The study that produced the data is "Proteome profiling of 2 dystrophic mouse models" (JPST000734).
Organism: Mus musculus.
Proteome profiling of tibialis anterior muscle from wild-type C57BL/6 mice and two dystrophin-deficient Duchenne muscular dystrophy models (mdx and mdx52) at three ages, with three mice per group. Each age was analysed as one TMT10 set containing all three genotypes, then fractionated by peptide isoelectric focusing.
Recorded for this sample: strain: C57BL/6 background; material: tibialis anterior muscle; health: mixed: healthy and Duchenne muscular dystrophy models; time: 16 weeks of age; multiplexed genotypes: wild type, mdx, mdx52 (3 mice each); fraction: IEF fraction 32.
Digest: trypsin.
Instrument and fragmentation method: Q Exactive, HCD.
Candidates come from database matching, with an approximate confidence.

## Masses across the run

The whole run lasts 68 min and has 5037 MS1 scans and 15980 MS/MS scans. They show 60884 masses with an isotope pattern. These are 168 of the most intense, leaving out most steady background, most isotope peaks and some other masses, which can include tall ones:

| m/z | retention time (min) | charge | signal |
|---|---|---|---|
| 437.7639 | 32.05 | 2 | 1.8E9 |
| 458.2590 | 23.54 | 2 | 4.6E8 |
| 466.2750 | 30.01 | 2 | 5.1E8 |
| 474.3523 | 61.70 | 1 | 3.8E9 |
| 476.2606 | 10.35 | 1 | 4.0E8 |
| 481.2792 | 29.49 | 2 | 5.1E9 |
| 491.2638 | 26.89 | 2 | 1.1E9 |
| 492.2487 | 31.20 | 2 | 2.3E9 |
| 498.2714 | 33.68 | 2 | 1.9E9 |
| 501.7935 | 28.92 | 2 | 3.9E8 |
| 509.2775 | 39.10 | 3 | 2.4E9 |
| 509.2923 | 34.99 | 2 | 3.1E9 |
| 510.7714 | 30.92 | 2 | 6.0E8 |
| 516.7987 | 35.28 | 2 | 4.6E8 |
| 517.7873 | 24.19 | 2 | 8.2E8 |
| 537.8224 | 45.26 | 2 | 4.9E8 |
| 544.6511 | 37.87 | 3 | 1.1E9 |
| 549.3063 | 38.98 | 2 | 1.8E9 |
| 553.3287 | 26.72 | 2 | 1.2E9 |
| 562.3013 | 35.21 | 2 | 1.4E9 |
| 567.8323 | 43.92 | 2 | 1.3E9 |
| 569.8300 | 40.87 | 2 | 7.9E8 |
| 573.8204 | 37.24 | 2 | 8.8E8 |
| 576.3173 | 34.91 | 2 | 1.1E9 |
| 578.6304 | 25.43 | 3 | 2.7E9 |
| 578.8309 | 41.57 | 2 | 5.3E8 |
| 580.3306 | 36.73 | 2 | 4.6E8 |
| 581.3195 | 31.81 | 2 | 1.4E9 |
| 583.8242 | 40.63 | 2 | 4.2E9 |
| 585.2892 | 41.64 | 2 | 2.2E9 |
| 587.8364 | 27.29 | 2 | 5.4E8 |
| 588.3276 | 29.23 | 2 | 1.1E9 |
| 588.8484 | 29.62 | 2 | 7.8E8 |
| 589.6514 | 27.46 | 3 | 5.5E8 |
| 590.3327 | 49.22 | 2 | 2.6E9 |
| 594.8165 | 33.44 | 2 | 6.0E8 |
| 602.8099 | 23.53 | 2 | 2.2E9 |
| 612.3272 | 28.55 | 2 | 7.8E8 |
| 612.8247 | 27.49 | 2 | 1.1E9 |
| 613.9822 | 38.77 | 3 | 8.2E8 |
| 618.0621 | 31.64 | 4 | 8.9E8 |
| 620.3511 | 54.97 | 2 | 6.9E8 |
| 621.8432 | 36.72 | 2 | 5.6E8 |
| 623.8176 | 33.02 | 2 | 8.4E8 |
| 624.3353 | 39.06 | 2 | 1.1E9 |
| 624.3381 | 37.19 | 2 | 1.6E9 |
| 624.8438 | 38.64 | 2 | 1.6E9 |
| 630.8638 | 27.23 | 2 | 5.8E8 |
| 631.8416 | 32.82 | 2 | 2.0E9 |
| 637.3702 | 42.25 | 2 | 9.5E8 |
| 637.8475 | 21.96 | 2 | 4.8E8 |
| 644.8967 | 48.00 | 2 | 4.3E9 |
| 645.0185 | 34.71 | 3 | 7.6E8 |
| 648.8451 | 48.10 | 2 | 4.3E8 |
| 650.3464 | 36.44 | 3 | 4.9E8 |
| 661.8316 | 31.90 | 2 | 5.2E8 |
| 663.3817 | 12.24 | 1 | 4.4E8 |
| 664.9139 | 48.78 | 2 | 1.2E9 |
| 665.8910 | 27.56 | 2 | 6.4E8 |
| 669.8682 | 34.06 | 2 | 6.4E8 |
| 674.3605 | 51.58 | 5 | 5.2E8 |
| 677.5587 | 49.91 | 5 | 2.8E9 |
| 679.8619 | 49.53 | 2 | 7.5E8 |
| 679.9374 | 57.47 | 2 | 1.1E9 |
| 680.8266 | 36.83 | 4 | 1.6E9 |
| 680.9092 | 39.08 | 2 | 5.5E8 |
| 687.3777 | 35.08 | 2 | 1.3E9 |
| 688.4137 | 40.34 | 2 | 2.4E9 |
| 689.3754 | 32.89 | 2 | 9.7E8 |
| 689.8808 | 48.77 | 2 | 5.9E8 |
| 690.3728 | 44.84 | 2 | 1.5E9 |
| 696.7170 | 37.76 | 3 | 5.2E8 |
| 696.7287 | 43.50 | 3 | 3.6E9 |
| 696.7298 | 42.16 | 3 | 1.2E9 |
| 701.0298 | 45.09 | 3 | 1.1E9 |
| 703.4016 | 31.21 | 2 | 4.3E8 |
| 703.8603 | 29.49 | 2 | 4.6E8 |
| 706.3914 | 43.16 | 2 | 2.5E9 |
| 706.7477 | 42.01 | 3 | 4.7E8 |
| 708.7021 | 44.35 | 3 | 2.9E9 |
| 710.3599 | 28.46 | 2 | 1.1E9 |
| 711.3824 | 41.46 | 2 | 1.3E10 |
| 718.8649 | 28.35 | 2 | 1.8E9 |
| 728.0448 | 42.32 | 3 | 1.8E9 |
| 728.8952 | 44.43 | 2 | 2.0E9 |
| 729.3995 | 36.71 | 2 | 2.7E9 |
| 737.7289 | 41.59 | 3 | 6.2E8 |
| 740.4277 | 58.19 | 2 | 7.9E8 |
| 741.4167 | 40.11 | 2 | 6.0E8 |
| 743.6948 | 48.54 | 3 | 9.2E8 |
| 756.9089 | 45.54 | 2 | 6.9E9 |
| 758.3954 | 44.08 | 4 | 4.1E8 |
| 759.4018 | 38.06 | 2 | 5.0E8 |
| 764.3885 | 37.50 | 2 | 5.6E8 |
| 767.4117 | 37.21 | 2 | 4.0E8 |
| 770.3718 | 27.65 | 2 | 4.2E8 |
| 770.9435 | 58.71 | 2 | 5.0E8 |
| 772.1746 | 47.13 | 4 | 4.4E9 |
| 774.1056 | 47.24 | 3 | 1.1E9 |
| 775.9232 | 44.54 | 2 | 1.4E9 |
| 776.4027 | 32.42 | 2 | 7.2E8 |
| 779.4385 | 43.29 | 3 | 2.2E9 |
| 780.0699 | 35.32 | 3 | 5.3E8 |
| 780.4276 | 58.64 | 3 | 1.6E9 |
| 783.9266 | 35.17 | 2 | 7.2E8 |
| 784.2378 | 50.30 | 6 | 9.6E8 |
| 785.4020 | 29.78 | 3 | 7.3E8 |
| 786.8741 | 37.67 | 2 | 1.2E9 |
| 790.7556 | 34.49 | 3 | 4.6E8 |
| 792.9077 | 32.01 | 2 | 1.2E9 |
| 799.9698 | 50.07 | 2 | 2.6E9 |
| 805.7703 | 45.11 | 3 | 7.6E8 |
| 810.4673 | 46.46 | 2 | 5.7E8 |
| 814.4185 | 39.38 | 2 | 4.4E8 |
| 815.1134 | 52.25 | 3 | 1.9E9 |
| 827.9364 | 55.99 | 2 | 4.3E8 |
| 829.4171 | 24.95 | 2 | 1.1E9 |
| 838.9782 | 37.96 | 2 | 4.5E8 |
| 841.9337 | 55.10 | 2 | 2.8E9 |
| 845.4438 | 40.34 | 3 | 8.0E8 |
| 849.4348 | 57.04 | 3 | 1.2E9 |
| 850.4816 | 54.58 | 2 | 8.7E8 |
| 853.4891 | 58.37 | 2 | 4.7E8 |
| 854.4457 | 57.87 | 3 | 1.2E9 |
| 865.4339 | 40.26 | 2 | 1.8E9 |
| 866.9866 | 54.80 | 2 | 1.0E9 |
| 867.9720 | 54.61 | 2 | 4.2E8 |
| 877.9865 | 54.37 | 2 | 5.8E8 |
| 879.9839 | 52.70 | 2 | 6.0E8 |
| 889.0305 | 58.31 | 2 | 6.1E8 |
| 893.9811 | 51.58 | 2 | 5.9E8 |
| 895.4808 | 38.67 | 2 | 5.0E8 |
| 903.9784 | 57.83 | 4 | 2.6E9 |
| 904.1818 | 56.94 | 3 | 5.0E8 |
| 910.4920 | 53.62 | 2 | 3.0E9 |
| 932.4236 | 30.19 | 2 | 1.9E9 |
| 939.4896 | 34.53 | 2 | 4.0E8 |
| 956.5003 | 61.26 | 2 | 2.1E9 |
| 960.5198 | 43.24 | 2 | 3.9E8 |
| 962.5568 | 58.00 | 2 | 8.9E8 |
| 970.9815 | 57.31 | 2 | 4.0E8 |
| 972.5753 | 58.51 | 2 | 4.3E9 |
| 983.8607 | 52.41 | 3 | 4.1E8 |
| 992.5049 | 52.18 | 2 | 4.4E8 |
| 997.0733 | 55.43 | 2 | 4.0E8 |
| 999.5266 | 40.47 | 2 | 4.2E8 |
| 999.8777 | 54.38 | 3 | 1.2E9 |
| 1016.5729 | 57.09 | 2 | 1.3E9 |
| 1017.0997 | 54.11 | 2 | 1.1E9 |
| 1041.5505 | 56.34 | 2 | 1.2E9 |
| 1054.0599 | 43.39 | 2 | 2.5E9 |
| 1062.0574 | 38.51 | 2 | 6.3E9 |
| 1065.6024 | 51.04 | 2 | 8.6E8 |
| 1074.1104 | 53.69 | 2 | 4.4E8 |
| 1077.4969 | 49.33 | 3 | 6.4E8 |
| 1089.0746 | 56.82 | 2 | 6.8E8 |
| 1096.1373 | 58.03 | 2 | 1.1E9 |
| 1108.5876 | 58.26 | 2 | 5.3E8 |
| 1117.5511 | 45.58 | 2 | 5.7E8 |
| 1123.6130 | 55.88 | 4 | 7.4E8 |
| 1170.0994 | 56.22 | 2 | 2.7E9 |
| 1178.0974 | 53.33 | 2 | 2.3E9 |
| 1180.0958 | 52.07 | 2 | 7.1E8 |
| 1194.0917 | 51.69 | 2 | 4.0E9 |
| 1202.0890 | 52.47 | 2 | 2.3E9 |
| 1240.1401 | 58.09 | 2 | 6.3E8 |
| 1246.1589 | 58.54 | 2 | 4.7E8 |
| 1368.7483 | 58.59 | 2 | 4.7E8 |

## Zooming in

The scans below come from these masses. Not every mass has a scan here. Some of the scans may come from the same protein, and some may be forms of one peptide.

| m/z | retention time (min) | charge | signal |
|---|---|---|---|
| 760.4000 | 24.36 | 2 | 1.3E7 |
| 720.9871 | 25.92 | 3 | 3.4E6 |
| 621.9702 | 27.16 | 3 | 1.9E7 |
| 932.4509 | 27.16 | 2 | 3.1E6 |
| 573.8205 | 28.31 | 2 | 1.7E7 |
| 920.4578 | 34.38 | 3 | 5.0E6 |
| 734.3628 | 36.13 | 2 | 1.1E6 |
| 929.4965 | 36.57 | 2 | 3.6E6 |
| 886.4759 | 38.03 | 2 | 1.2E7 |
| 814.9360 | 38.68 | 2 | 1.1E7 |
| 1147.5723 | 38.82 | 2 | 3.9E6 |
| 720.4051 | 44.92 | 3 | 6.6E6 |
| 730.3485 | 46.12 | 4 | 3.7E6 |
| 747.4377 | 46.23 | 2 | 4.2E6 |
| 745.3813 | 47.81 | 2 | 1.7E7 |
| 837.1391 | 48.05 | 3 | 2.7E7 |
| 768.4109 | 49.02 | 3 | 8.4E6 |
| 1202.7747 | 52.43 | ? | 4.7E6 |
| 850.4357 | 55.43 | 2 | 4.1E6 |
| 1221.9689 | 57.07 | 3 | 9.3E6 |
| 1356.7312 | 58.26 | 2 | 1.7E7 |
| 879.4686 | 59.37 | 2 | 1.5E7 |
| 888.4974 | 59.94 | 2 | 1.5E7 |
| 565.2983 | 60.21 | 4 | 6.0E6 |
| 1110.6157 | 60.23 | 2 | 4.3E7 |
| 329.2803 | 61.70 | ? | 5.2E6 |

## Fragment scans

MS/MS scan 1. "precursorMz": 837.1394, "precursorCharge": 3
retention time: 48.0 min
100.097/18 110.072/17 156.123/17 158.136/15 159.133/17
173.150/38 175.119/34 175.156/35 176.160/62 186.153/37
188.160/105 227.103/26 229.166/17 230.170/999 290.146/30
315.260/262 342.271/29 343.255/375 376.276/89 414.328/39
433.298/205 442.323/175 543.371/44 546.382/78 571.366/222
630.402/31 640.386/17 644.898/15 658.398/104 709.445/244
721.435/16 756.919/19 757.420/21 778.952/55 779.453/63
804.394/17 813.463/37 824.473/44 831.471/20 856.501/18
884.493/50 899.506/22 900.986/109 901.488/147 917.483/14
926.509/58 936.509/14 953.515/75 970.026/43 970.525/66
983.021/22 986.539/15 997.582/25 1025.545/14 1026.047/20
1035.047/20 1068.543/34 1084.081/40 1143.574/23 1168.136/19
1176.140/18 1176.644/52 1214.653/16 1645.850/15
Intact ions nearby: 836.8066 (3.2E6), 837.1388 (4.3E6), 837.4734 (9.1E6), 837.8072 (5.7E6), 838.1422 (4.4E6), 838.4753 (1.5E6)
Proposed peptide: [TMT6plex]-IVESPELSK[TMT6plex]DEDYLGK[TMT6plex], confident, 99%
Source protein: SEC23-interacting protein (Sec23ip, G3X928)
Fragment matches:
376.276  y1
433.298  y2
546.382  y3
709.445  y4
824.473  y5
953.515  y6
1068.543  y7
756.919  y9++
813.463  y10++
926.509  y12++
970.026  y13++
1084.081  y15++
343.255  b1
442.323  b2
571.366  b3
658.398  b4
884.493  b6
997.582  b7
721.435  b9++
778.952  b10++
900.986  b12++
1025.545  y14-H2O++
640.386  b4-H2O
315.260  a1
414.328  a2
543.371  a3
630.402  a4
856.501  a6
831.471  p-NH3+++
227.103  internal-PE
899.506  internal-PELSK[TMT6plex]D
230.170  whole tag
757.420  y9++ isotope
779.453  b10++ isotope
901.488  b12++ isotope
970.525  y13++ isotope
1026.047  y14-H2O++ isotope

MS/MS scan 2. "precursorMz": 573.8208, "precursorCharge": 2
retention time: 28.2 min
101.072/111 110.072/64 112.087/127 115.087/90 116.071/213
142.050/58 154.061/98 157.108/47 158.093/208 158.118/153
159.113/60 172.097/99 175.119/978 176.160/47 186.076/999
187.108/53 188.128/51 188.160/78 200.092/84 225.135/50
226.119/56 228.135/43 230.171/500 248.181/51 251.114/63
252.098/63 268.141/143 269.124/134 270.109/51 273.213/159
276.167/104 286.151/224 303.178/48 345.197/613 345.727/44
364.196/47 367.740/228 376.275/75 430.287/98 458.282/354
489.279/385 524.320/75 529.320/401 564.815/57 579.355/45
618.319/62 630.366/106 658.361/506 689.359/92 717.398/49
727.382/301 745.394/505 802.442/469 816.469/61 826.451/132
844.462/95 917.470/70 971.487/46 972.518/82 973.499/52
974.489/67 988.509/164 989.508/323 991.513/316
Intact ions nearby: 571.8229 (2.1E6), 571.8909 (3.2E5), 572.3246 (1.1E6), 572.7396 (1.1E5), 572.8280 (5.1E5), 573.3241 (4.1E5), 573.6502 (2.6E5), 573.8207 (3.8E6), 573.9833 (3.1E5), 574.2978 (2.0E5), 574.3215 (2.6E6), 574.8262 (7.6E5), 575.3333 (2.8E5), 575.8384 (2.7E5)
Proposed peptide: [TMT6plex]-DLAESVQR, confident, 99%
Source protein: Threonine--tRNA ligase, mitochondrial (Tars2, Q3UQ84)
Fragment matches:
175.119  y1
303.178  y2
489.279  y4
618.319  y5
689.359  y6
802.442  y7
345.197  b1
458.282  b2
529.320  b3
658.361  b4
745.394  b5
844.462  b6
972.518  b7
157.108  y1-H2O
158.093  y1-NH3
286.151  y2-NH3
727.382  b5-H2O
826.451  b6-H2O
430.287  a2
630.366  a4
717.398  a5
816.469  a6
564.815  p-H2O++
159.113  internal-SV-CO
187.108  internal-SV
228.135  internal-VQ
101.072  immonium Q
112.087  immonium R-NH3
230.171  whole tag

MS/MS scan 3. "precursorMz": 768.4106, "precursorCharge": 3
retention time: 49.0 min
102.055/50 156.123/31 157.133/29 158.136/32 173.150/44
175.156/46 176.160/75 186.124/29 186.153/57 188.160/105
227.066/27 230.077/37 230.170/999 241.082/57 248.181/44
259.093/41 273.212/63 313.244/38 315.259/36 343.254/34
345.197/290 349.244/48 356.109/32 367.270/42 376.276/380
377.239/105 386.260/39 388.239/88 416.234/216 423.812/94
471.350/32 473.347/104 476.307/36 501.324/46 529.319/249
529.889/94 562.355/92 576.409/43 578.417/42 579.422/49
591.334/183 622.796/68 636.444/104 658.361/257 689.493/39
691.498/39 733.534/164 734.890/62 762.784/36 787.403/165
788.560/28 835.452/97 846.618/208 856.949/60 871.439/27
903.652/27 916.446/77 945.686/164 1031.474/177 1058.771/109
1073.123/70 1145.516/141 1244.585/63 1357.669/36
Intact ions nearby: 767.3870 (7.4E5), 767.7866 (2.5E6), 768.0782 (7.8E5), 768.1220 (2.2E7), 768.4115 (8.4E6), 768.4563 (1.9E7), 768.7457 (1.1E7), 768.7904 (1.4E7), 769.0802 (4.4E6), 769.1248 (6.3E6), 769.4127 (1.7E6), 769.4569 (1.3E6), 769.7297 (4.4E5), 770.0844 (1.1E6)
Proposed peptide: [TMT6plex]-FVDFK[TMT6plex]EEDSGEWK[TMT6plex], confident, 99%
Source protein: Myomesin 2 (Myom2, Q14BI5)
Fragment matches:
376.276  y1
562.355  y2
835.452  y5
856.949  y10++
377.239  b1
476.307  b2
591.334  b3
734.890  b8++
871.439  b11++
349.244  a1
102.055  immonium E
230.170  whole tag

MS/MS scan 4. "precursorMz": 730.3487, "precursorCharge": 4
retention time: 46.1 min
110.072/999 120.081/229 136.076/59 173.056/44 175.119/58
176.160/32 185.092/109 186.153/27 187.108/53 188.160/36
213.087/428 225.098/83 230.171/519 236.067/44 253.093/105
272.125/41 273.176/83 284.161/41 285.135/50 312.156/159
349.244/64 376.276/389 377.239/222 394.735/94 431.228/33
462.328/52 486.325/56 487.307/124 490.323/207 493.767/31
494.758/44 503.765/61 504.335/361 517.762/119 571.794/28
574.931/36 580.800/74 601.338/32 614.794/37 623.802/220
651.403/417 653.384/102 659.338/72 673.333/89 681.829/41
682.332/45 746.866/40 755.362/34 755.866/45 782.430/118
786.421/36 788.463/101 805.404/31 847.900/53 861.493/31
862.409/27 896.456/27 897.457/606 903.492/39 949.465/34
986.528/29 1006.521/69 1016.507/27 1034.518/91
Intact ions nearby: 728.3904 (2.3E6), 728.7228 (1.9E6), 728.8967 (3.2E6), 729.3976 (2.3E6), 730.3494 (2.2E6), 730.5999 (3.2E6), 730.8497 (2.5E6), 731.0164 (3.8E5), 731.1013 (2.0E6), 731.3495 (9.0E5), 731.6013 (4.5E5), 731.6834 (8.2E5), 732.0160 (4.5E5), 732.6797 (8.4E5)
Proposed peptide: [TMT6plex]-FIYEN[Deamidated]HPDVFSDSSM[Oxidation]DHFQK[TMT6plex], confident, 99%
Source protein: Myozenin-1 (Myoz1, Q9JK37)
Fragment matches:
376.276  y1
504.335  y2
651.403  y3
788.463  y4
394.735  y4++
903.492  y5
377.239  b1
490.323  b2
653.384  b3
782.430  b4
897.457  b5
1034.518  b6
517.762  b6++
623.802  b8++
673.333  b9++
746.866  b10++
847.900  b12++
486.325  y2-H2O
487.307  y2-NH3
986.528  y6-CH4SO
1016.507  b6-H2O
614.794  b8-H2O++
349.244  a1
462.328  a2
1006.521  a6
185.092  internal-PD-CO
213.087  internal-PD
225.098  internal-N[Deamidated]H-CO
253.093  internal-N[Deamidated]H
285.135  internal-HF
312.156  internal-PDV
110.072  immonium H
120.081  immonium F
136.076  immonium Y
230.171  whole tag

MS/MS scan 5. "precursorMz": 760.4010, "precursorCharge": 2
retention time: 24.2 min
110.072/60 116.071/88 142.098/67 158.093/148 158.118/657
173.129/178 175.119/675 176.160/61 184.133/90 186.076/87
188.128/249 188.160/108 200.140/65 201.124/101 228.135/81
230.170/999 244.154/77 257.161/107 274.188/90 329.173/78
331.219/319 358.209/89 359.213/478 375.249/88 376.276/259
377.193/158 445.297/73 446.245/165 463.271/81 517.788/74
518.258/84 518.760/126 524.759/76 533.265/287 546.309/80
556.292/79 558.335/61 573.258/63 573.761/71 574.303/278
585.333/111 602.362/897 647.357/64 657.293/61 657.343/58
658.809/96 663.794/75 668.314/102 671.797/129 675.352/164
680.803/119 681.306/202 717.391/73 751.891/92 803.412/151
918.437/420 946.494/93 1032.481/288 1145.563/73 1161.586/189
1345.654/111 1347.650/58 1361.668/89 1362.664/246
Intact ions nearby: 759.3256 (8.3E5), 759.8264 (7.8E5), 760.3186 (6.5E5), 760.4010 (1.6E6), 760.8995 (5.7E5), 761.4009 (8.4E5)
Proposed peptide: [TMT6plex]-ESQTQDNITVR, confident, 99%
Source protein: Regulator of nonsense transcripts 1 (Upf1, Q9EPU0)
Fragment matches:
175.119  y1
274.188  y2
602.362  y5
717.391  y6
946.494  y8
1161.586  y10
359.213  b1
446.245  b2
574.303  b3
675.352  b4
803.412  b5
918.437  b6
1032.481  b7
1145.563  b8
158.093  y1-NH3
257.161  y2-NH3
358.209  y3-NH3
585.333  y5-NH3
556.292  b3-H2O
657.343  b4-H2O
331.219  a1
546.309  a3
647.357  a4
751.891  p-NH3++
173.129  internal-TV-CO
200.140  internal-NI-CO
201.124  internal-TV
228.135  internal-NI
230.170  whole tag

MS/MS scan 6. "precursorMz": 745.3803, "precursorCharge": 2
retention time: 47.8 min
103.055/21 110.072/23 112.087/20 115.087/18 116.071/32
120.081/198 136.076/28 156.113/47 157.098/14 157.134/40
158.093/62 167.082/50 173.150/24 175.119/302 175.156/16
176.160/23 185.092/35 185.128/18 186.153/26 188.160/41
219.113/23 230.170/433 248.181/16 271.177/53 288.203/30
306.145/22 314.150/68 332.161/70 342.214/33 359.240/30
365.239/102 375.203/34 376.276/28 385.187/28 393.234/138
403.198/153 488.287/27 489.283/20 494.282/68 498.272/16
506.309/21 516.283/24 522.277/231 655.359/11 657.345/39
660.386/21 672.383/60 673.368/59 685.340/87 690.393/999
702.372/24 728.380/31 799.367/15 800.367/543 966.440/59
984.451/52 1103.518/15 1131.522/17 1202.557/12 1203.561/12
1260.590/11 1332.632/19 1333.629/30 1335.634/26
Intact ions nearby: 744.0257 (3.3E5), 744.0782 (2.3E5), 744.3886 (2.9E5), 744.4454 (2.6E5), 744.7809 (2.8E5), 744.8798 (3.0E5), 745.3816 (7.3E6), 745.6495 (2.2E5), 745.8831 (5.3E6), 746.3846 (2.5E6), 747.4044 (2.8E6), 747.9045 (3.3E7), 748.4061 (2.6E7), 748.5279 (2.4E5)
Proposed peptide: [TMT6plex]-YEYDPSFAIR, confident, 99%
Source protein: 5'-nucleotidase domain-containing protein 3 (Nt5dc3, Q3UHB1)
Fragment matches:
175.119  y1
288.203  y2
359.240  y3
506.309  y4
690.393  y6
393.234  b1
522.277  b2
685.340  b3
800.367  b4
984.451  b6
1131.522  b7
1202.557  b8
158.093  y1-NH3
271.177  y2-NH3
342.214  y3-NH3
489.283  y4-NH3
672.383  y6-H2O
673.368  y6-NH3
966.440  b6-H2O
365.239  a1
494.282  a2
657.345  a3
1103.518  a7
157.098  internal-PS-CO
157.134  internal-AI-CO
167.082  internal-PS-H2O
185.092  internal-PS
185.128  internal-AI
219.113  internal-FA
306.145  internal-SFA
314.150  internal-PSF-H2O
332.161  internal-PSF
403.198  internal-PSFA
516.283  internal-PSFAI
112.087  immonium R-NH3
120.081  immonium F
136.076  immonium Y
230.170  whole tag
1203.561  b8 isotope

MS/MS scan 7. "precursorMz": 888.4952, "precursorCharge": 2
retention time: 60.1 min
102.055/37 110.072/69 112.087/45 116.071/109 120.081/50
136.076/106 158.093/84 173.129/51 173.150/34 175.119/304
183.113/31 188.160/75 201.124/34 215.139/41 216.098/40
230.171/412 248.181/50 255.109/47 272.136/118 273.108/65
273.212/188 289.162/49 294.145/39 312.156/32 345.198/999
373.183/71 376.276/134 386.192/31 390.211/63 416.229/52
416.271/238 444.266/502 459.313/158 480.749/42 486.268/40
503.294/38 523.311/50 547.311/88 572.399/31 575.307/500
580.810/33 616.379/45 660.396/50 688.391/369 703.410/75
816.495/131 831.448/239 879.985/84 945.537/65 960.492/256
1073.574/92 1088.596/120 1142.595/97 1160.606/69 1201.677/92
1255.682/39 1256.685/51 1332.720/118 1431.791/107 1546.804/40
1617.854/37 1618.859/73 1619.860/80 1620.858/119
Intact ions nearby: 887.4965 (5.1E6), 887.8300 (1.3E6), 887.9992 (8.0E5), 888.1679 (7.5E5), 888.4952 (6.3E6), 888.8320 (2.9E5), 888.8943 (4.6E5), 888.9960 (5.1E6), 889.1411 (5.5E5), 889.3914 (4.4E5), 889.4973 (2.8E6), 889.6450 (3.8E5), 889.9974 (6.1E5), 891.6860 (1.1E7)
Proposed peptide: [TMT6plex]-DVMLE[Methyl]ELSLLTNR, fairly confident, 90%
Source protein: Myozenin-1 (Myoz1, Q9JK37)
Fragment matches:
175.119  y1
289.162  y2
390.211  y3
503.294  y4
616.379  y5
703.410  y6
816.495  y7
945.537  y8
1088.596  y9
1201.677  y10
1332.720  y11
1431.791  y12
345.198  b1
444.266  b2
575.307  b3
688.391  b4
831.448  b5
960.492  b6
1073.574  b7
1160.606  b8
158.093  y1-NH3
272.136  y2-NH3
373.183  y3-NH3
486.268  y4-NH3
1142.595  b8-H2O
1255.682  b9-H2O
416.271  a2
547.311  a3
660.396  a4
879.985  p-NH3++
173.129  internal-LS-CO
183.113  internal-LS-H2O
201.124  internal-LS
215.139  internal-LT
216.098  internal-TN
273.108  internal-E[Methyl]E
386.192  internal-LE[Methyl]E
102.055  immonium E
112.087  immonium R-NH3
230.171  whole tag
1256.685  b9-H2O isotope

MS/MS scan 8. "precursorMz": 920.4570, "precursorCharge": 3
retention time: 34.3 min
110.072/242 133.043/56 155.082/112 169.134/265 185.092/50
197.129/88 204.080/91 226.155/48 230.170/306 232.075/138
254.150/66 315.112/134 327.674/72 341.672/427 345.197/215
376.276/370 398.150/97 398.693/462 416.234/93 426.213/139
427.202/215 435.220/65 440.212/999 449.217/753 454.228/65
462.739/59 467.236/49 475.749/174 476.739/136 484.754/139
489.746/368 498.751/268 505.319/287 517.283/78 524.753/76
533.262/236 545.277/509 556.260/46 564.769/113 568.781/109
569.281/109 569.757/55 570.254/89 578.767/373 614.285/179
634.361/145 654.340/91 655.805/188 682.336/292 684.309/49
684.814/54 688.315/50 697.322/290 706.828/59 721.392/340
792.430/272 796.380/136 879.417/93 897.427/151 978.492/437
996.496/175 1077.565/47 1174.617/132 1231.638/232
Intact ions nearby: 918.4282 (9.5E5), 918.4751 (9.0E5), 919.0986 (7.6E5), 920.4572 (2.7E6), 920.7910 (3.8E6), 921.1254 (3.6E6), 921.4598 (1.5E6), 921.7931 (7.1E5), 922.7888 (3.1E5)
Proposed peptide: [TMT6plex]-DAEHNTVC[Carbamidomethyl]ATTVGPVGEASEEK[TMT6plex], confident, 99%
Source protein: Protein SON (Son, Q9QX47)
Fragment matches:
376.276  y1
505.319  y2
634.361  y3
721.392  y4
792.430  y5
978.492  y7
489.746  y7++
1077.565  y8
1174.617  y9
1231.638  y10
345.197  b1
416.234  b2
545.277  b3
682.336  b4
341.672  b4++
796.380  b5
398.693  b5++
897.427  b6
449.217  b6++
996.496  b7
498.751  b7++
578.767  b8++
614.285  b9++
879.417  b6-H2O
440.212  b6-H2O++
569.757  b8-H2O++
570.254  b8-NH3++
655.805  b10-H2O++
517.283  a3
654.340  a4
155.082  internal-GP
169.134  internal-PV-CO
197.129  internal-PV
204.080  internal-C[Carbamidomethyl]A-CO
232.075  internal-C[Carbamidomethyl]A
254.150  internal-VGP
454.228  internal-PVGEA
110.072  immonium H
133.043  immonium C(cam)
230.170  whole tag

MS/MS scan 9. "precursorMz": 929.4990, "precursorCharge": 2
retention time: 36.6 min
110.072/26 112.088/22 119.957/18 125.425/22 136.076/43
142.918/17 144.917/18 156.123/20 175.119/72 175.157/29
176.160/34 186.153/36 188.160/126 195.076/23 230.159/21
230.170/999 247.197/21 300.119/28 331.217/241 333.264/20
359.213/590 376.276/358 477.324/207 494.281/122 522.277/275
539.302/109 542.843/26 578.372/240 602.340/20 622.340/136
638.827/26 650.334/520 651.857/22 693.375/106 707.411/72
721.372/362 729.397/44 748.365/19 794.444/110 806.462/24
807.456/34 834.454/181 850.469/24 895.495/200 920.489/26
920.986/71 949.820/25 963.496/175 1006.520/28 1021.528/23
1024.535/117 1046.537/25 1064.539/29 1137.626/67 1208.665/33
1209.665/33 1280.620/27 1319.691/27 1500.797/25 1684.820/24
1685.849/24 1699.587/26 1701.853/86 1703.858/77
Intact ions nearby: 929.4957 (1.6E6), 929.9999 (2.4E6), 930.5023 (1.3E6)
Proposed peptide: [TMT6plex]-EYQALETSETTK[TMT6plex], confident, 99%
Source protein: Asnsd1 upstream reading frame (Asdurf, A0A494BB10)
Fragment matches:
376.276  y1
477.324  y2
578.372  y3
707.411  y4
794.444  y5
895.495  y6
1024.535  y7
1137.626  y8
1208.665  y9
359.213  b1
522.277  b2
650.334  b3
721.372  b4
834.454  b5
963.496  b6
1064.539  b7
1280.620  b9
1006.520  y7-H2O
1319.691  y10-NH3
1046.537  b7-H2O
331.217  a1
494.281  a2
622.340  a3
693.375  a4
806.462  a5
920.489  p-H2O++
920.986  p-NH3++
136.076  immonium Y
230.170  whole tag
1209.665  y9 isotope

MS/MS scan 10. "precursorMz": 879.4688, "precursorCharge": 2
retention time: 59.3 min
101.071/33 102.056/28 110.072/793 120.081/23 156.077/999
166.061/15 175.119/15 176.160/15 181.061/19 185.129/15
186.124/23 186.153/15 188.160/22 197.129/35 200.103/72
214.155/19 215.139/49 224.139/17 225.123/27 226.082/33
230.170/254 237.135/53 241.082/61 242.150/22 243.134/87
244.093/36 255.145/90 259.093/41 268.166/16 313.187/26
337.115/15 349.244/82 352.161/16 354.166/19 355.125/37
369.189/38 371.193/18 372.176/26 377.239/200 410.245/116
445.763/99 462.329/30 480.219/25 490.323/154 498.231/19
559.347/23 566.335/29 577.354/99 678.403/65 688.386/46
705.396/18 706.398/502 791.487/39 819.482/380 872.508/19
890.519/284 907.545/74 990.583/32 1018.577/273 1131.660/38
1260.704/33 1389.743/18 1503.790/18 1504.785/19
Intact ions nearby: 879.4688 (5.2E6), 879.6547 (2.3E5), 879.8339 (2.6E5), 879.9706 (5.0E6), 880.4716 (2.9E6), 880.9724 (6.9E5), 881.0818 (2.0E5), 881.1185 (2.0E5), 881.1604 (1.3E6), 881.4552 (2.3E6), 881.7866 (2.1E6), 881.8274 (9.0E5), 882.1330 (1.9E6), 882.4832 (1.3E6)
Proposed peptide: [TMT6plex]-FLSELAQLEENVH, confident, 99%
Source protein: Myomesin 2 (Myom2, Q14BI5)
Fragment matches:
156.077  y1
255.145  y2
369.189  y3
498.231  y4
377.239  b1
490.323  b2
577.354  b3
706.398  b4
819.482  b5
890.519  b6
1018.577  b7
1131.660  b8
1260.704  b9
1389.743  b10
1503.790  b11
237.135  y2-H2O
352.161  y3-NH3
480.219  y4-H2O
559.347  b3-H2O
688.386  b4-H2O
872.508  b6-H2O
349.244  a1
462.329  a2
678.403  a4
791.487  a5
990.583  a7
185.129  internal-LA
200.103  internal-AQ
214.155  internal-QL-CO
215.139  internal-EL-CO
225.123  internal-EL-H2O
226.082  internal-EN-H2O
241.082  internal-EE-H2O
242.150  internal-QL
243.134  internal-EL
244.093  internal-EN
259.093  internal-EE
313.187  internal-LAQ
354.166  internal-LEE-H2O
371.193  internal-QLE
372.176  internal-LEE
101.071  immonium Q
102.056  immonium E
110.072  immonium H
120.081  immonium F
230.170  whole tag
1504.785  b11 isotope

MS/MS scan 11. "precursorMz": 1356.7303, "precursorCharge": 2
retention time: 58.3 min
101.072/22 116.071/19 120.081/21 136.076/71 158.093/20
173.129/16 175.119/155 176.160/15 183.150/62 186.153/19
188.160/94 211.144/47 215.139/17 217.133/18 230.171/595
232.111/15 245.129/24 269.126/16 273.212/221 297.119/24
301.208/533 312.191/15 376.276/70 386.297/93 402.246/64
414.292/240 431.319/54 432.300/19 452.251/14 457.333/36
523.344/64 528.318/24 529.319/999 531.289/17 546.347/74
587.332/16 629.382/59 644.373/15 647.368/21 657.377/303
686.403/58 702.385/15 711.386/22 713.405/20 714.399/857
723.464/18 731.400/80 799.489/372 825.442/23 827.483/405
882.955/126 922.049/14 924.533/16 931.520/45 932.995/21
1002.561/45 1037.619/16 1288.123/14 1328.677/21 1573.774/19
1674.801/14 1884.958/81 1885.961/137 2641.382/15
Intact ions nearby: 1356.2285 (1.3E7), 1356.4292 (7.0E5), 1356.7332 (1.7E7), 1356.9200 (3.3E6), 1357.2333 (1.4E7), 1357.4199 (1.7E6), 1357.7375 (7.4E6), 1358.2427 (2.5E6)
Proposed peptide: [TMT6plex]-ALDQGIPITSASYYATVSLEQVR as its M+1 isotope, confident, 99%
Source protein: Queuosine 5'-phosphate N-glycosylase/hydrolase (QNG1, G3X8U3)
Fragment matches:
175.119  y1
402.246  y3
531.289  y4
644.373  y5
731.400  y6
931.520  y8
1002.561  y9
1328.677  y11
1573.774  y14
1884.958  y17
301.208  b1
414.292  b2
529.319  b3
657.377  b4
714.399  b5
827.483  b6
924.533  b7
1037.619  b8
158.093  y1-NH3
273.212  a1
386.297  a2
629.382  a4
686.403  a5
799.489  a6
183.150  internal-IP-CO
211.144  internal-IP
215.139  internal-IT
312.191  internal-PIT
101.072  immonium Q
136.076  immonium Y
230.171  whole tag
1885.961  y17 isotope

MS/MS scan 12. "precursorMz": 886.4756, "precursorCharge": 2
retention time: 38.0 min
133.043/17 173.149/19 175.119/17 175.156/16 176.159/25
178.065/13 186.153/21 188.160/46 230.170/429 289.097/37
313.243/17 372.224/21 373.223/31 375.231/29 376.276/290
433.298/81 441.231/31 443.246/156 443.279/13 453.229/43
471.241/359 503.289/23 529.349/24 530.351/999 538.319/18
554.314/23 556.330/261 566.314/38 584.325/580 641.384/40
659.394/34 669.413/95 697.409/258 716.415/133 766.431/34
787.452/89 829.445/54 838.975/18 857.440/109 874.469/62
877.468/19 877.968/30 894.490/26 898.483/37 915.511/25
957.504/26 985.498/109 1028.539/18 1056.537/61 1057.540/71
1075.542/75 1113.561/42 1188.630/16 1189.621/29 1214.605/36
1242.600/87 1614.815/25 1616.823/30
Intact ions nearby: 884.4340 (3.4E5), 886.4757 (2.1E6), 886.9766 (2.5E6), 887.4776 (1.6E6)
Proposed peptide: [TMT6plex]-D[Dehydrated]GSLIC[Carbamidomethyl]QAGEPGK[TMT6plex], tentative, 60%; or [TMT6plex]-DGS[Dehydrated]LIC[Carbamidomethyl]QAGEPGK[TMT6plex], doubtful, 30%
These differ only in where the modification sits.
Source protein: Myomesin 2 (Myom2, Q14BI5)
Fragment matches (top candidate):
376.276  y1
433.298  y2
530.351  y3
659.394  y4
716.415  y5
787.452  y6
915.511  y7
1075.542  y8
1188.630  y9
471.241  b3
584.325  b4
697.409  b5
857.440  b6
985.498  b7
1056.537  b8
1113.561  b9
1242.600  b10
641.384  y4-H2O
898.483  y7-NH3
1057.540  y8-H2O
453.229  b3-H2O
566.314  b4-H2O
443.246  a3
556.330  a4
669.413  a5
829.445  a6
957.504  a7
1028.539  a8
1214.605  a10
877.468  p-H2O++
877.968  p-NH3++
289.097  internal-C[Carbamidomethyl]Q
133.043  immonium C(cam)
230.170  whole tag

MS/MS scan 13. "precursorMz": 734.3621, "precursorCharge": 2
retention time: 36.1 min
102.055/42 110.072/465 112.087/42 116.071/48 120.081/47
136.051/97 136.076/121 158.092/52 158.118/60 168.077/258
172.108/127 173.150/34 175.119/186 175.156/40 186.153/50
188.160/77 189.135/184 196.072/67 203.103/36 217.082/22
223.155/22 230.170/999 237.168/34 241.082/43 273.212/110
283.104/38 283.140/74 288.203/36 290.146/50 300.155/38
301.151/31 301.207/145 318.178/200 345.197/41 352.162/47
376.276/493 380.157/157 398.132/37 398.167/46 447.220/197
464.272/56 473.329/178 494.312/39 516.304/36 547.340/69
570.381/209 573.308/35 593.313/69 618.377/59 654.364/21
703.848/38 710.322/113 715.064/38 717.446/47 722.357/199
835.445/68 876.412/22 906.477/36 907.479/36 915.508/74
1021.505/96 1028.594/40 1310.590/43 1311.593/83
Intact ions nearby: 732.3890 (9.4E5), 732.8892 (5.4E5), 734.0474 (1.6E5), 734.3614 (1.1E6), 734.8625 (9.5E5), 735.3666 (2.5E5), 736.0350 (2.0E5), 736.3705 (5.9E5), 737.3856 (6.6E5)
Proposed peptide: [TMT6plex]-AYEEIADEE[Methyl]R, fairly confident, 90%
Source protein: Myomesin 2 (Myom2, Q14BI5)
Fragment matches:
175.119  y1
318.178  y2
447.220  y3
301.207  b1
464.272  b2
593.313  b3
722.357  b4
835.445  b5
906.477  b6
1021.505  b7
158.092  y1-NH3
301.151  y2-NH3
273.212  a1
300.155  internal-IAD
102.055  immonium E
112.087  immonium R-NH3
136.076  immonium Y
230.170  whole tag
907.479  b6 isotope

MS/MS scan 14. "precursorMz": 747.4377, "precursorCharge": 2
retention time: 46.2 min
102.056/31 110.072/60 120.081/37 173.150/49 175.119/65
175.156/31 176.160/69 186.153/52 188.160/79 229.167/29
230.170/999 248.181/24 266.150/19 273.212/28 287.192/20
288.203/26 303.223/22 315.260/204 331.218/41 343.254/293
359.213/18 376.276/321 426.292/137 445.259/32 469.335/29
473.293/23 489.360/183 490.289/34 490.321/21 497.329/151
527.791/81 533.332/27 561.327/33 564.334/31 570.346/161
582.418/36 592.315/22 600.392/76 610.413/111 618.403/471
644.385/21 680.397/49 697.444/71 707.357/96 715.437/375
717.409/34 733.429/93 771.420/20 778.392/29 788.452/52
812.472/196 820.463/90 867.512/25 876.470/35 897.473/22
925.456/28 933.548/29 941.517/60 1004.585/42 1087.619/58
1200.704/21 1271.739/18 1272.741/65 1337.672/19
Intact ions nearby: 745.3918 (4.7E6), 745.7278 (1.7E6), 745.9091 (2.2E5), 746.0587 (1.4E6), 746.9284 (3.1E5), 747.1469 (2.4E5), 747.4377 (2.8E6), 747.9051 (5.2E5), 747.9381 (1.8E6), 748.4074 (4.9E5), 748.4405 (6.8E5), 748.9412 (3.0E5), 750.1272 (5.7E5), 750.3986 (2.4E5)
Proposed peptide: [TMT6plex]-LM[Oxidation]ALSN[Deamidated]EIK[TMT6plex], confident, 99%
Source protein: Myomesin 2 (Myom2, Q14BI5)
Fragment matches:
376.276  y1
489.360  y2
618.403  y3
733.429  y4
820.463  y5
933.548  y6
1004.585  y7
343.254  b1
490.289  b2
561.327  b3
876.470  b6
600.392  y3-H2O
1087.619  y8-CH4SO
426.292  b2-CH4SO
497.329  b3-CH4SO
610.413  b4-CH4SO
697.444  b5-CH4SO
812.472  b6-CH4SO
941.517  b7-CH4SO
315.260  a1
533.332  a3
715.437  p-CH4SO++
102.056  immonium E
230.170  whole tag

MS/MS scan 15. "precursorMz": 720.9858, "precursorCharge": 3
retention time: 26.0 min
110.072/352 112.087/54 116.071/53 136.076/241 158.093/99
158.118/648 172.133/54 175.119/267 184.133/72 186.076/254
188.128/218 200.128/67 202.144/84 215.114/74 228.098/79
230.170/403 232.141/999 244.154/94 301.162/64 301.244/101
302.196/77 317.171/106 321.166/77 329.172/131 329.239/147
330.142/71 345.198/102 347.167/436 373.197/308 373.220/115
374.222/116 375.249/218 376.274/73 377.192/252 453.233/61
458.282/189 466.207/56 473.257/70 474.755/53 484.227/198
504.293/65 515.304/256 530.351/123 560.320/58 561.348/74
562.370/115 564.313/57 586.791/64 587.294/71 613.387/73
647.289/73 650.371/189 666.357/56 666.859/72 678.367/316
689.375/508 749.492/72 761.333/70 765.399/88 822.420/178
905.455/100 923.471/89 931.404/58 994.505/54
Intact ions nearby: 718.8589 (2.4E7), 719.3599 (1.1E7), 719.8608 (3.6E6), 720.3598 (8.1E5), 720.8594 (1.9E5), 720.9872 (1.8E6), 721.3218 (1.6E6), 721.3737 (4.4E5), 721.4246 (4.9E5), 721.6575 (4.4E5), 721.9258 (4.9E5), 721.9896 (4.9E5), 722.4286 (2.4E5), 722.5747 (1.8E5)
Proposed peptide: [TMT6plex]-VEGYSGTAGDSM[Oxidation]NYHN[Deamidated]GR, confident, 99%
Source protein: Tenascin (Tnc, Q80YX1)
Fragment matches:
175.119  y1
232.141  y2
347.167  y3
484.227  y4
647.289  y5
761.333  y6
329.239  b1
458.282  b2
515.304  b3
678.367  b4
765.399  b5
822.420  b6
923.471  b7
994.505  b8
158.093  y1-NH3
215.114  y2-NH3
330.142  y3-NH3
931.404  y8-CH4SO
905.455  b7-H2O
301.244  a1
650.371  a4
110.072  immonium H
112.087  immonium R-NH3
136.076  immonium Y
230.170  whole tag

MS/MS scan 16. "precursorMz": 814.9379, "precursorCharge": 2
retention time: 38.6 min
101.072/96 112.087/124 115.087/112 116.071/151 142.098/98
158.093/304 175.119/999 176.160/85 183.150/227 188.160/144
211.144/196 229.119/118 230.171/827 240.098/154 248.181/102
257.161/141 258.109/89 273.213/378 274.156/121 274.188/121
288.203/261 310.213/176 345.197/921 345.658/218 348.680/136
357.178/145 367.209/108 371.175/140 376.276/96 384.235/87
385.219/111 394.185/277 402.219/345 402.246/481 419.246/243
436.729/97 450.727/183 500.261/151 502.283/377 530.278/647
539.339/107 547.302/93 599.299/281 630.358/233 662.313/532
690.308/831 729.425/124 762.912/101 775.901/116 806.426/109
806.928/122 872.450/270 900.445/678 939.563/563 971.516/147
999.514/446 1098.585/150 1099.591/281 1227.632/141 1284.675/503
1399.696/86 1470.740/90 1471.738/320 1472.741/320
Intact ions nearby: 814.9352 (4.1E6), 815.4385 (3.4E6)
Proposed peptide: [TMT6plex]-DGQC[Carbamidomethyl]PLVVEQVR, confident, 99%
Source protein: Leucine-rich repeat-containing protein 47 (Lrrc47, Q505F5)
Fragment matches:
175.119  y1
274.188  y2
402.246  y3
630.358  y5
729.425  y6
939.563  y8
1099.591  y9
1284.675  y11
345.197  b1
402.219  b2
530.278  b3
690.308  b4
900.445  b6
999.514  b7
1098.585  b8
1227.632  b9
158.093  y1-NH3
257.161  y2-NH3
384.235  y3-H2O
385.219  y3-NH3
502.283  a3
662.313  a4
872.450  a6
971.516  a7
806.426  p-NH3++
183.150  internal-PL-CO
211.144  internal-PL
229.119  internal-VE
240.098  internal-EQ-H2O
258.109  internal-EQ
310.213  internal-PLV
357.178  internal-VEQ
371.175  internal-C[Carbamidomethyl]PL
101.072  immonium Q
112.087  immonium R-NH3
230.171  whole tag
806.928  p-NH3++ isotope

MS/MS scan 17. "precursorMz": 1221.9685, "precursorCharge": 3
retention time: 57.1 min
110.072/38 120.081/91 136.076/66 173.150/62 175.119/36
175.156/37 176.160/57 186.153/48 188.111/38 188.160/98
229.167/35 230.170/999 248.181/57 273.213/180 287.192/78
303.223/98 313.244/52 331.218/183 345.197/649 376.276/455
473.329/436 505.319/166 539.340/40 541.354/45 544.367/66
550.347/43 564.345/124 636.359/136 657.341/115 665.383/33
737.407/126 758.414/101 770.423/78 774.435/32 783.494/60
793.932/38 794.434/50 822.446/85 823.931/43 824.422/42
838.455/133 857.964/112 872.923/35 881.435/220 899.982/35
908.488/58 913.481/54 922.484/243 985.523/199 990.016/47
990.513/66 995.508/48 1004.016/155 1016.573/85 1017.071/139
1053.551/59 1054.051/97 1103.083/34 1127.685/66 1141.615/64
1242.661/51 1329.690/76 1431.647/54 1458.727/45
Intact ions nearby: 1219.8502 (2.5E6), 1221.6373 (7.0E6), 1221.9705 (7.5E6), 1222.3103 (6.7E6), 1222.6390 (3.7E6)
Proposed peptide: [TMT6plex]-DPTNIK[TMT6plex]W[Oxidation]GEAGAEYVVESTGVFTTMEK[TMT6plex] as its M+1 isotope, fairly confident, 90%
Source protein: Glyceraldehyde-3-phosphate dehydrogenase (Gapdh, P16858)
Fragment matches:
376.276  y1
505.319  y2
636.359  y3
737.407  y4
838.455  y5
985.523  y6
1141.615  y8
1242.661  y9
1329.690  y10
1458.727  y11
345.197  b1
657.341  b4
770.423  b5
1127.685  b6
564.345  b6++
665.383  b7++
758.414  b9++
793.932  b10++
822.446  b11++
857.964  b12++
922.484  b13++
1004.016  b14++
1053.551  b15++
1103.083  b16++
913.481  b13-H2O++
995.508  b14-NH3++
783.494  internal-PTNIK[TMT6plex]
120.081  immonium F
136.076  immonium Y
230.170  whole tag
794.434  b10++ isotope
1054.051  b15++ isotope

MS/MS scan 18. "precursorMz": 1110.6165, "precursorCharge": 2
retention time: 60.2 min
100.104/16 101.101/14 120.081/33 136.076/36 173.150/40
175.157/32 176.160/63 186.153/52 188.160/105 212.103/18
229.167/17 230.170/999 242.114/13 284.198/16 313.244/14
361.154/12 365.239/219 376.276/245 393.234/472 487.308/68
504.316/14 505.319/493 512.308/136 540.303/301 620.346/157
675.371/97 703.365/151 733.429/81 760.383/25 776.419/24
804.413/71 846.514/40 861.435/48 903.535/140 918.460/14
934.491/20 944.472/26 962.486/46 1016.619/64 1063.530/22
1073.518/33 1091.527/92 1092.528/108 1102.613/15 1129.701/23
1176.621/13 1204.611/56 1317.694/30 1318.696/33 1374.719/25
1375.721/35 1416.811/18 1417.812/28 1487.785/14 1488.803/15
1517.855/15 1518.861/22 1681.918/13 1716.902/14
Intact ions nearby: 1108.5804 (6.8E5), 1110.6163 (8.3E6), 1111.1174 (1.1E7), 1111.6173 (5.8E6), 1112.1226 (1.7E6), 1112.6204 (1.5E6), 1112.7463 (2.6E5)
Proposed peptide: [TMT6plex]-YFYTGTEILGLIDEK[TMT6plex], confident, 99%
Source protein: Spectrin beta chain, erythrocytic (Sptb, P15508)
Fragment matches:
376.276  y1
505.319  y2
620.346  y3
733.429  y4
846.514  y5
903.535  y6
1016.619  y7
1129.701  y8
1416.811  y11
1517.855  y12
393.234  b1
540.303  b2
703.365  b3
804.413  b4
861.435  b5
962.486  b6
1091.527  b7
1204.611  b8
1317.694  b9
1374.719  b10
487.308  y2-H2O
944.472  b6-H2O
1073.518  b7-H2O
365.239  a1
512.308  a2
675.371  a3
776.419  a4
934.491  a6
1063.530  a7
1176.621  a8
284.198  internal-ILG
120.081  immonium F
136.076  immonium Y
230.170  whole tag
1092.528  b7 isotope
1318.696  b9 isotope
1375.721  b10 isotope
1417.812  y11 isotope
1518.861  y12 isotope

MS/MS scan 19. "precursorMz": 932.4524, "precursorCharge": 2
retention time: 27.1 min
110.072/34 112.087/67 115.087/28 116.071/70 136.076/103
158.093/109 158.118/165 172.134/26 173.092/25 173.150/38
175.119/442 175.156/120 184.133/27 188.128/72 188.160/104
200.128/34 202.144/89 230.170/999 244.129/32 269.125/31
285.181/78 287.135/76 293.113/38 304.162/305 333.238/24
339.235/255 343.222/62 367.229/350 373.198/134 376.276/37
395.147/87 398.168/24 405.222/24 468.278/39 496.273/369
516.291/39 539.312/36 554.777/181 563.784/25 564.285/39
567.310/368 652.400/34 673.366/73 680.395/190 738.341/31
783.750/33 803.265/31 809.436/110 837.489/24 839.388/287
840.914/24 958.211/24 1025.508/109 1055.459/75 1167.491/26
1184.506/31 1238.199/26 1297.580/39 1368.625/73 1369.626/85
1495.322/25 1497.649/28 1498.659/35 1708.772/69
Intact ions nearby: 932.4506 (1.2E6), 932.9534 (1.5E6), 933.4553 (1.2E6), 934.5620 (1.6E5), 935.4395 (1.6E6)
Proposed peptide: [TMT6plex]-HEAIETDTAAYEER, confident, 99%
Source protein: Spectrin beta chain, erythrocytic (Sptb, P15508)
Fragment matches:
175.119  y1
304.162  y2
738.341  y6
839.388  y7
1055.459  y9
1184.506  y10
1297.580  y11
1368.625  y12
367.229  b1
496.273  b2
567.310  b3
680.395  b4
809.436  b5
1025.508  b7
563.784  b8++
158.093  y1-NH3
287.135  y2-NH3
1167.491  y10-NH3
554.777  b8-H2O++
339.235  a1
468.278  a2
539.312  a3
652.400  a4
173.092  internal-TA
244.129  internal-TAA
293.113  internal-YE
110.072  immonium H
112.087  immonium R-NH3
136.076  immonium Y
230.170  whole tag
1369.626  y12 isotope

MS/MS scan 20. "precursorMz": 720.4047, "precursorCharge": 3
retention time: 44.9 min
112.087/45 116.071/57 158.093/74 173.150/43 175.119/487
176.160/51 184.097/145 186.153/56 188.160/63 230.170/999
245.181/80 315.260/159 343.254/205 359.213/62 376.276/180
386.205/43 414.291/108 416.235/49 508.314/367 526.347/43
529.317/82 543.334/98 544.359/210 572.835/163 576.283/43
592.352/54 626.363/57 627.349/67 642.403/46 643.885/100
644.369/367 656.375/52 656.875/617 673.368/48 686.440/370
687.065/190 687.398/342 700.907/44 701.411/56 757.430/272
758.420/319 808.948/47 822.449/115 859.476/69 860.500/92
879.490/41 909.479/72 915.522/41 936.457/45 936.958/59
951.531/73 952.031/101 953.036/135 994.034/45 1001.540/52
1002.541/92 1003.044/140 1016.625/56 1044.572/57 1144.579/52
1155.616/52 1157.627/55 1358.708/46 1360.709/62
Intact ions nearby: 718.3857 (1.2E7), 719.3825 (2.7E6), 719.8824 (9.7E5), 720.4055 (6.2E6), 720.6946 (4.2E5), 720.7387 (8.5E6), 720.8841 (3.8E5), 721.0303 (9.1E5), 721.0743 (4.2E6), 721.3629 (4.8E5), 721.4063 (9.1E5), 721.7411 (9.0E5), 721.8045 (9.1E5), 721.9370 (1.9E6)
Proposed peptide: [TMT6plex]-IAEK[TMT6plex]DEEIEQLK[Succinyl]R, fairly confident, 90%
Source protein: Myosin-3 (Myh3, P13541)
Fragment matches:
175.119  y1
644.369  y4
1144.579  y8
343.254  b1
414.291  b2
543.334  b3
508.314  b5++
572.835  b6++
758.420  b9++
822.449  b10++
158.093  y1-NH3
386.205  y2-NH3
626.363  y4-H2O
627.349  y4-NH3
315.260  a1
673.368  internal-AEK[TMT6plex]D
112.087  immonium R-NH3
230.170  whole tag

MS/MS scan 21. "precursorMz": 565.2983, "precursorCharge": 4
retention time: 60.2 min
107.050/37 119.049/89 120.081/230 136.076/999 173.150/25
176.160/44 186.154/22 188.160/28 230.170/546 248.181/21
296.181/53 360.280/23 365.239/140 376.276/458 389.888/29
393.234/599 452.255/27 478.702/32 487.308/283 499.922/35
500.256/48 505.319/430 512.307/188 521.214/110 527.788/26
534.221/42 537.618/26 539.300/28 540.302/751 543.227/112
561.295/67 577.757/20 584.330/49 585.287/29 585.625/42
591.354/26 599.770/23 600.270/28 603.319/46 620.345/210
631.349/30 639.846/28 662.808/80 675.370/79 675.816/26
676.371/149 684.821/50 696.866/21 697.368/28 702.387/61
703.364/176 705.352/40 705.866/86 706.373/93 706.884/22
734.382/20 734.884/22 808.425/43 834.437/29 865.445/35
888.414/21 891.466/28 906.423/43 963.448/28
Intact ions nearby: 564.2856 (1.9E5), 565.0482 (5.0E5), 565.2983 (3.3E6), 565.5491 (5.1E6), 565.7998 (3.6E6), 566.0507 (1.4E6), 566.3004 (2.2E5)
Relative to scan 18, the neutral mass is about 37.95 Da heavier. Shared peaks include scan 18's b1, b2, b3, y1 and y2.
Proposed peptide: [TMT6plex]-YFYTGTEILGLIDEK[TMT6plex] plus a calcium ion in place of two protons (+37.947 Da), site not determined, fairly confident, 90%
Source protein: Spectrin beta chain, erythrocytic (Sptb, P15508)
Fragment matches:
376.276  y1
505.319  y2
527.788  y7++
584.330  y8++
393.234  b1
540.302  b2
703.364  b3
487.308  y2-H2O
639.846  y9-H2O++
365.239  a1
512.307  a2
675.370  a3
120.081  immonium F
136.076  immonium Y
230.170  whole tag

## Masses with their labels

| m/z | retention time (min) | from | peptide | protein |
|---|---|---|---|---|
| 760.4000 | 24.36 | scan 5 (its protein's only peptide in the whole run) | [TMT6plex]-ESQTQDNITVR | Upf1 (rests on one peptide) |
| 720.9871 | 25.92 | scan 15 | [TMT6plex]-VEGYSGTAGDSM[Oxidation]NYHN[Deamidated]GR | Tnc |
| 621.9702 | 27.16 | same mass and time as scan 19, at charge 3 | [TMT6plex]-HEAIETDTAAYEER | Sptb |
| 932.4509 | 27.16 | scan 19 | [TMT6plex]-HEAIETDTAAYEER | Sptb |
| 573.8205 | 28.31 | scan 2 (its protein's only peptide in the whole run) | [TMT6plex]-DLAESVQR | Tars2 (rests on one peptide) |
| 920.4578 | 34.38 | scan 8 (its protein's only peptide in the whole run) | [TMT6plex]-DAEHNTVC[Carbamidomethyl]ATTVGPVGEASEEK[TMT6plex] | Son (rests on one peptide) |
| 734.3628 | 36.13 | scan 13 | [TMT6plex]-AYEEIADEE[Methyl]R | Myom2 |
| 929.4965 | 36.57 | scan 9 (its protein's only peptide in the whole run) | [TMT6plex]-EYQALETSETTK[TMT6plex] | Asdurf (rests on one peptide) |
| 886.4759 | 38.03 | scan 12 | [TMT6plex]-D[Dehydrated]GSLIC[Carbamidomethyl]QAGEPGK[TMT6plex] (site uncertain) | Myom2 |
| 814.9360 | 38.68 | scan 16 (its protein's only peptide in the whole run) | [TMT6plex]-DGQC[Carbamidomethyl]PLVVEQVR | Lrrc47 (rests on one peptide) |
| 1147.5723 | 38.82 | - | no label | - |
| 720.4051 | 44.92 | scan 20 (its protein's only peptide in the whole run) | [TMT6plex]-IAEK[TMT6plex]DEEIEQLK[Succinyl]R | Myh3 (rests on one peptide) |
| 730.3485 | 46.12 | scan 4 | [TMT6plex]-FIYEN[Deamidated]HPDVFSDSSM[Oxidation]DHFQK[TMT6plex] | Myoz1 |
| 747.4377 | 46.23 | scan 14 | [TMT6plex]-LM[Oxidation]ALSN[Deamidated]EIK[TMT6plex] | Myom2 |
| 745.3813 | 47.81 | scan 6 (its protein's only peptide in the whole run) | [TMT6plex]-YEYDPSFAIR | Nt5dc3 (rests on one peptide) |
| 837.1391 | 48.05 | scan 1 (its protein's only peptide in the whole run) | [TMT6plex]-IVESPELSK[TMT6plex]DEDYLGK[TMT6plex] | Sec23ip (rests on one peptide) |
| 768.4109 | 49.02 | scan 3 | [TMT6plex]-FVDFK[TMT6plex]EEDSGEWK[TMT6plex] | Myom2 |
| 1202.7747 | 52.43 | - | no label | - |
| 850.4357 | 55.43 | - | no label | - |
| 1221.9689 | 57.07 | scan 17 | [TMT6plex]-DPTNIK[TMT6plex]W[Oxidation]GEAGAEYVVESTGVFTTMEK[TMT6plex] as its M+1 isotope | Gapdh |
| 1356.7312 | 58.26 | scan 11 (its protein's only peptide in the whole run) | [TMT6plex]-ALDQGIPITSASYYATVSLEQVR as its M+1 isotope | QNG1 (rests on one peptide) |
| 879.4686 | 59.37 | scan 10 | [TMT6plex]-FLSELAQLEENVH | Myom2 |
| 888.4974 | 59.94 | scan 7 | [TMT6plex]-DVMLE[Methyl]ELSLLTNR | Myoz1 |
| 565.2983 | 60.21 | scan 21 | [TMT6plex]-YFYTGTEILGLIDEK[TMT6plex] + a calcium ion in place of two protons (+37.947 Da) (site open) | Sptb |
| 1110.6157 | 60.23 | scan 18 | [TMT6plex]-YFYTGTEILGLIDEK[TMT6plex] | Sptb |
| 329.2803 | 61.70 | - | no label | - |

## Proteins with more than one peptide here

- Scans 3, 10, 12, 13 and 14: 5 peptides of Myomesin 2 (Myom2, Q14BI5). These scans cover residues 104-116, 190-202, 848-860, 946-955 and 1004-1012 of its 1463 residues.
- Scans 4 and 7: 2 peptides of Myozenin-1 (Myoz1, Q9JK37). These scans cover residues 43-55 and 70-89 of its 296 residues.
- Scans 18, 19 and 21: 2 peptides of Spectrin beta chain, erythrocytic (Sptb, P15508). These scans cover residues 456-469 and 1793-1807 of its 2128 residues.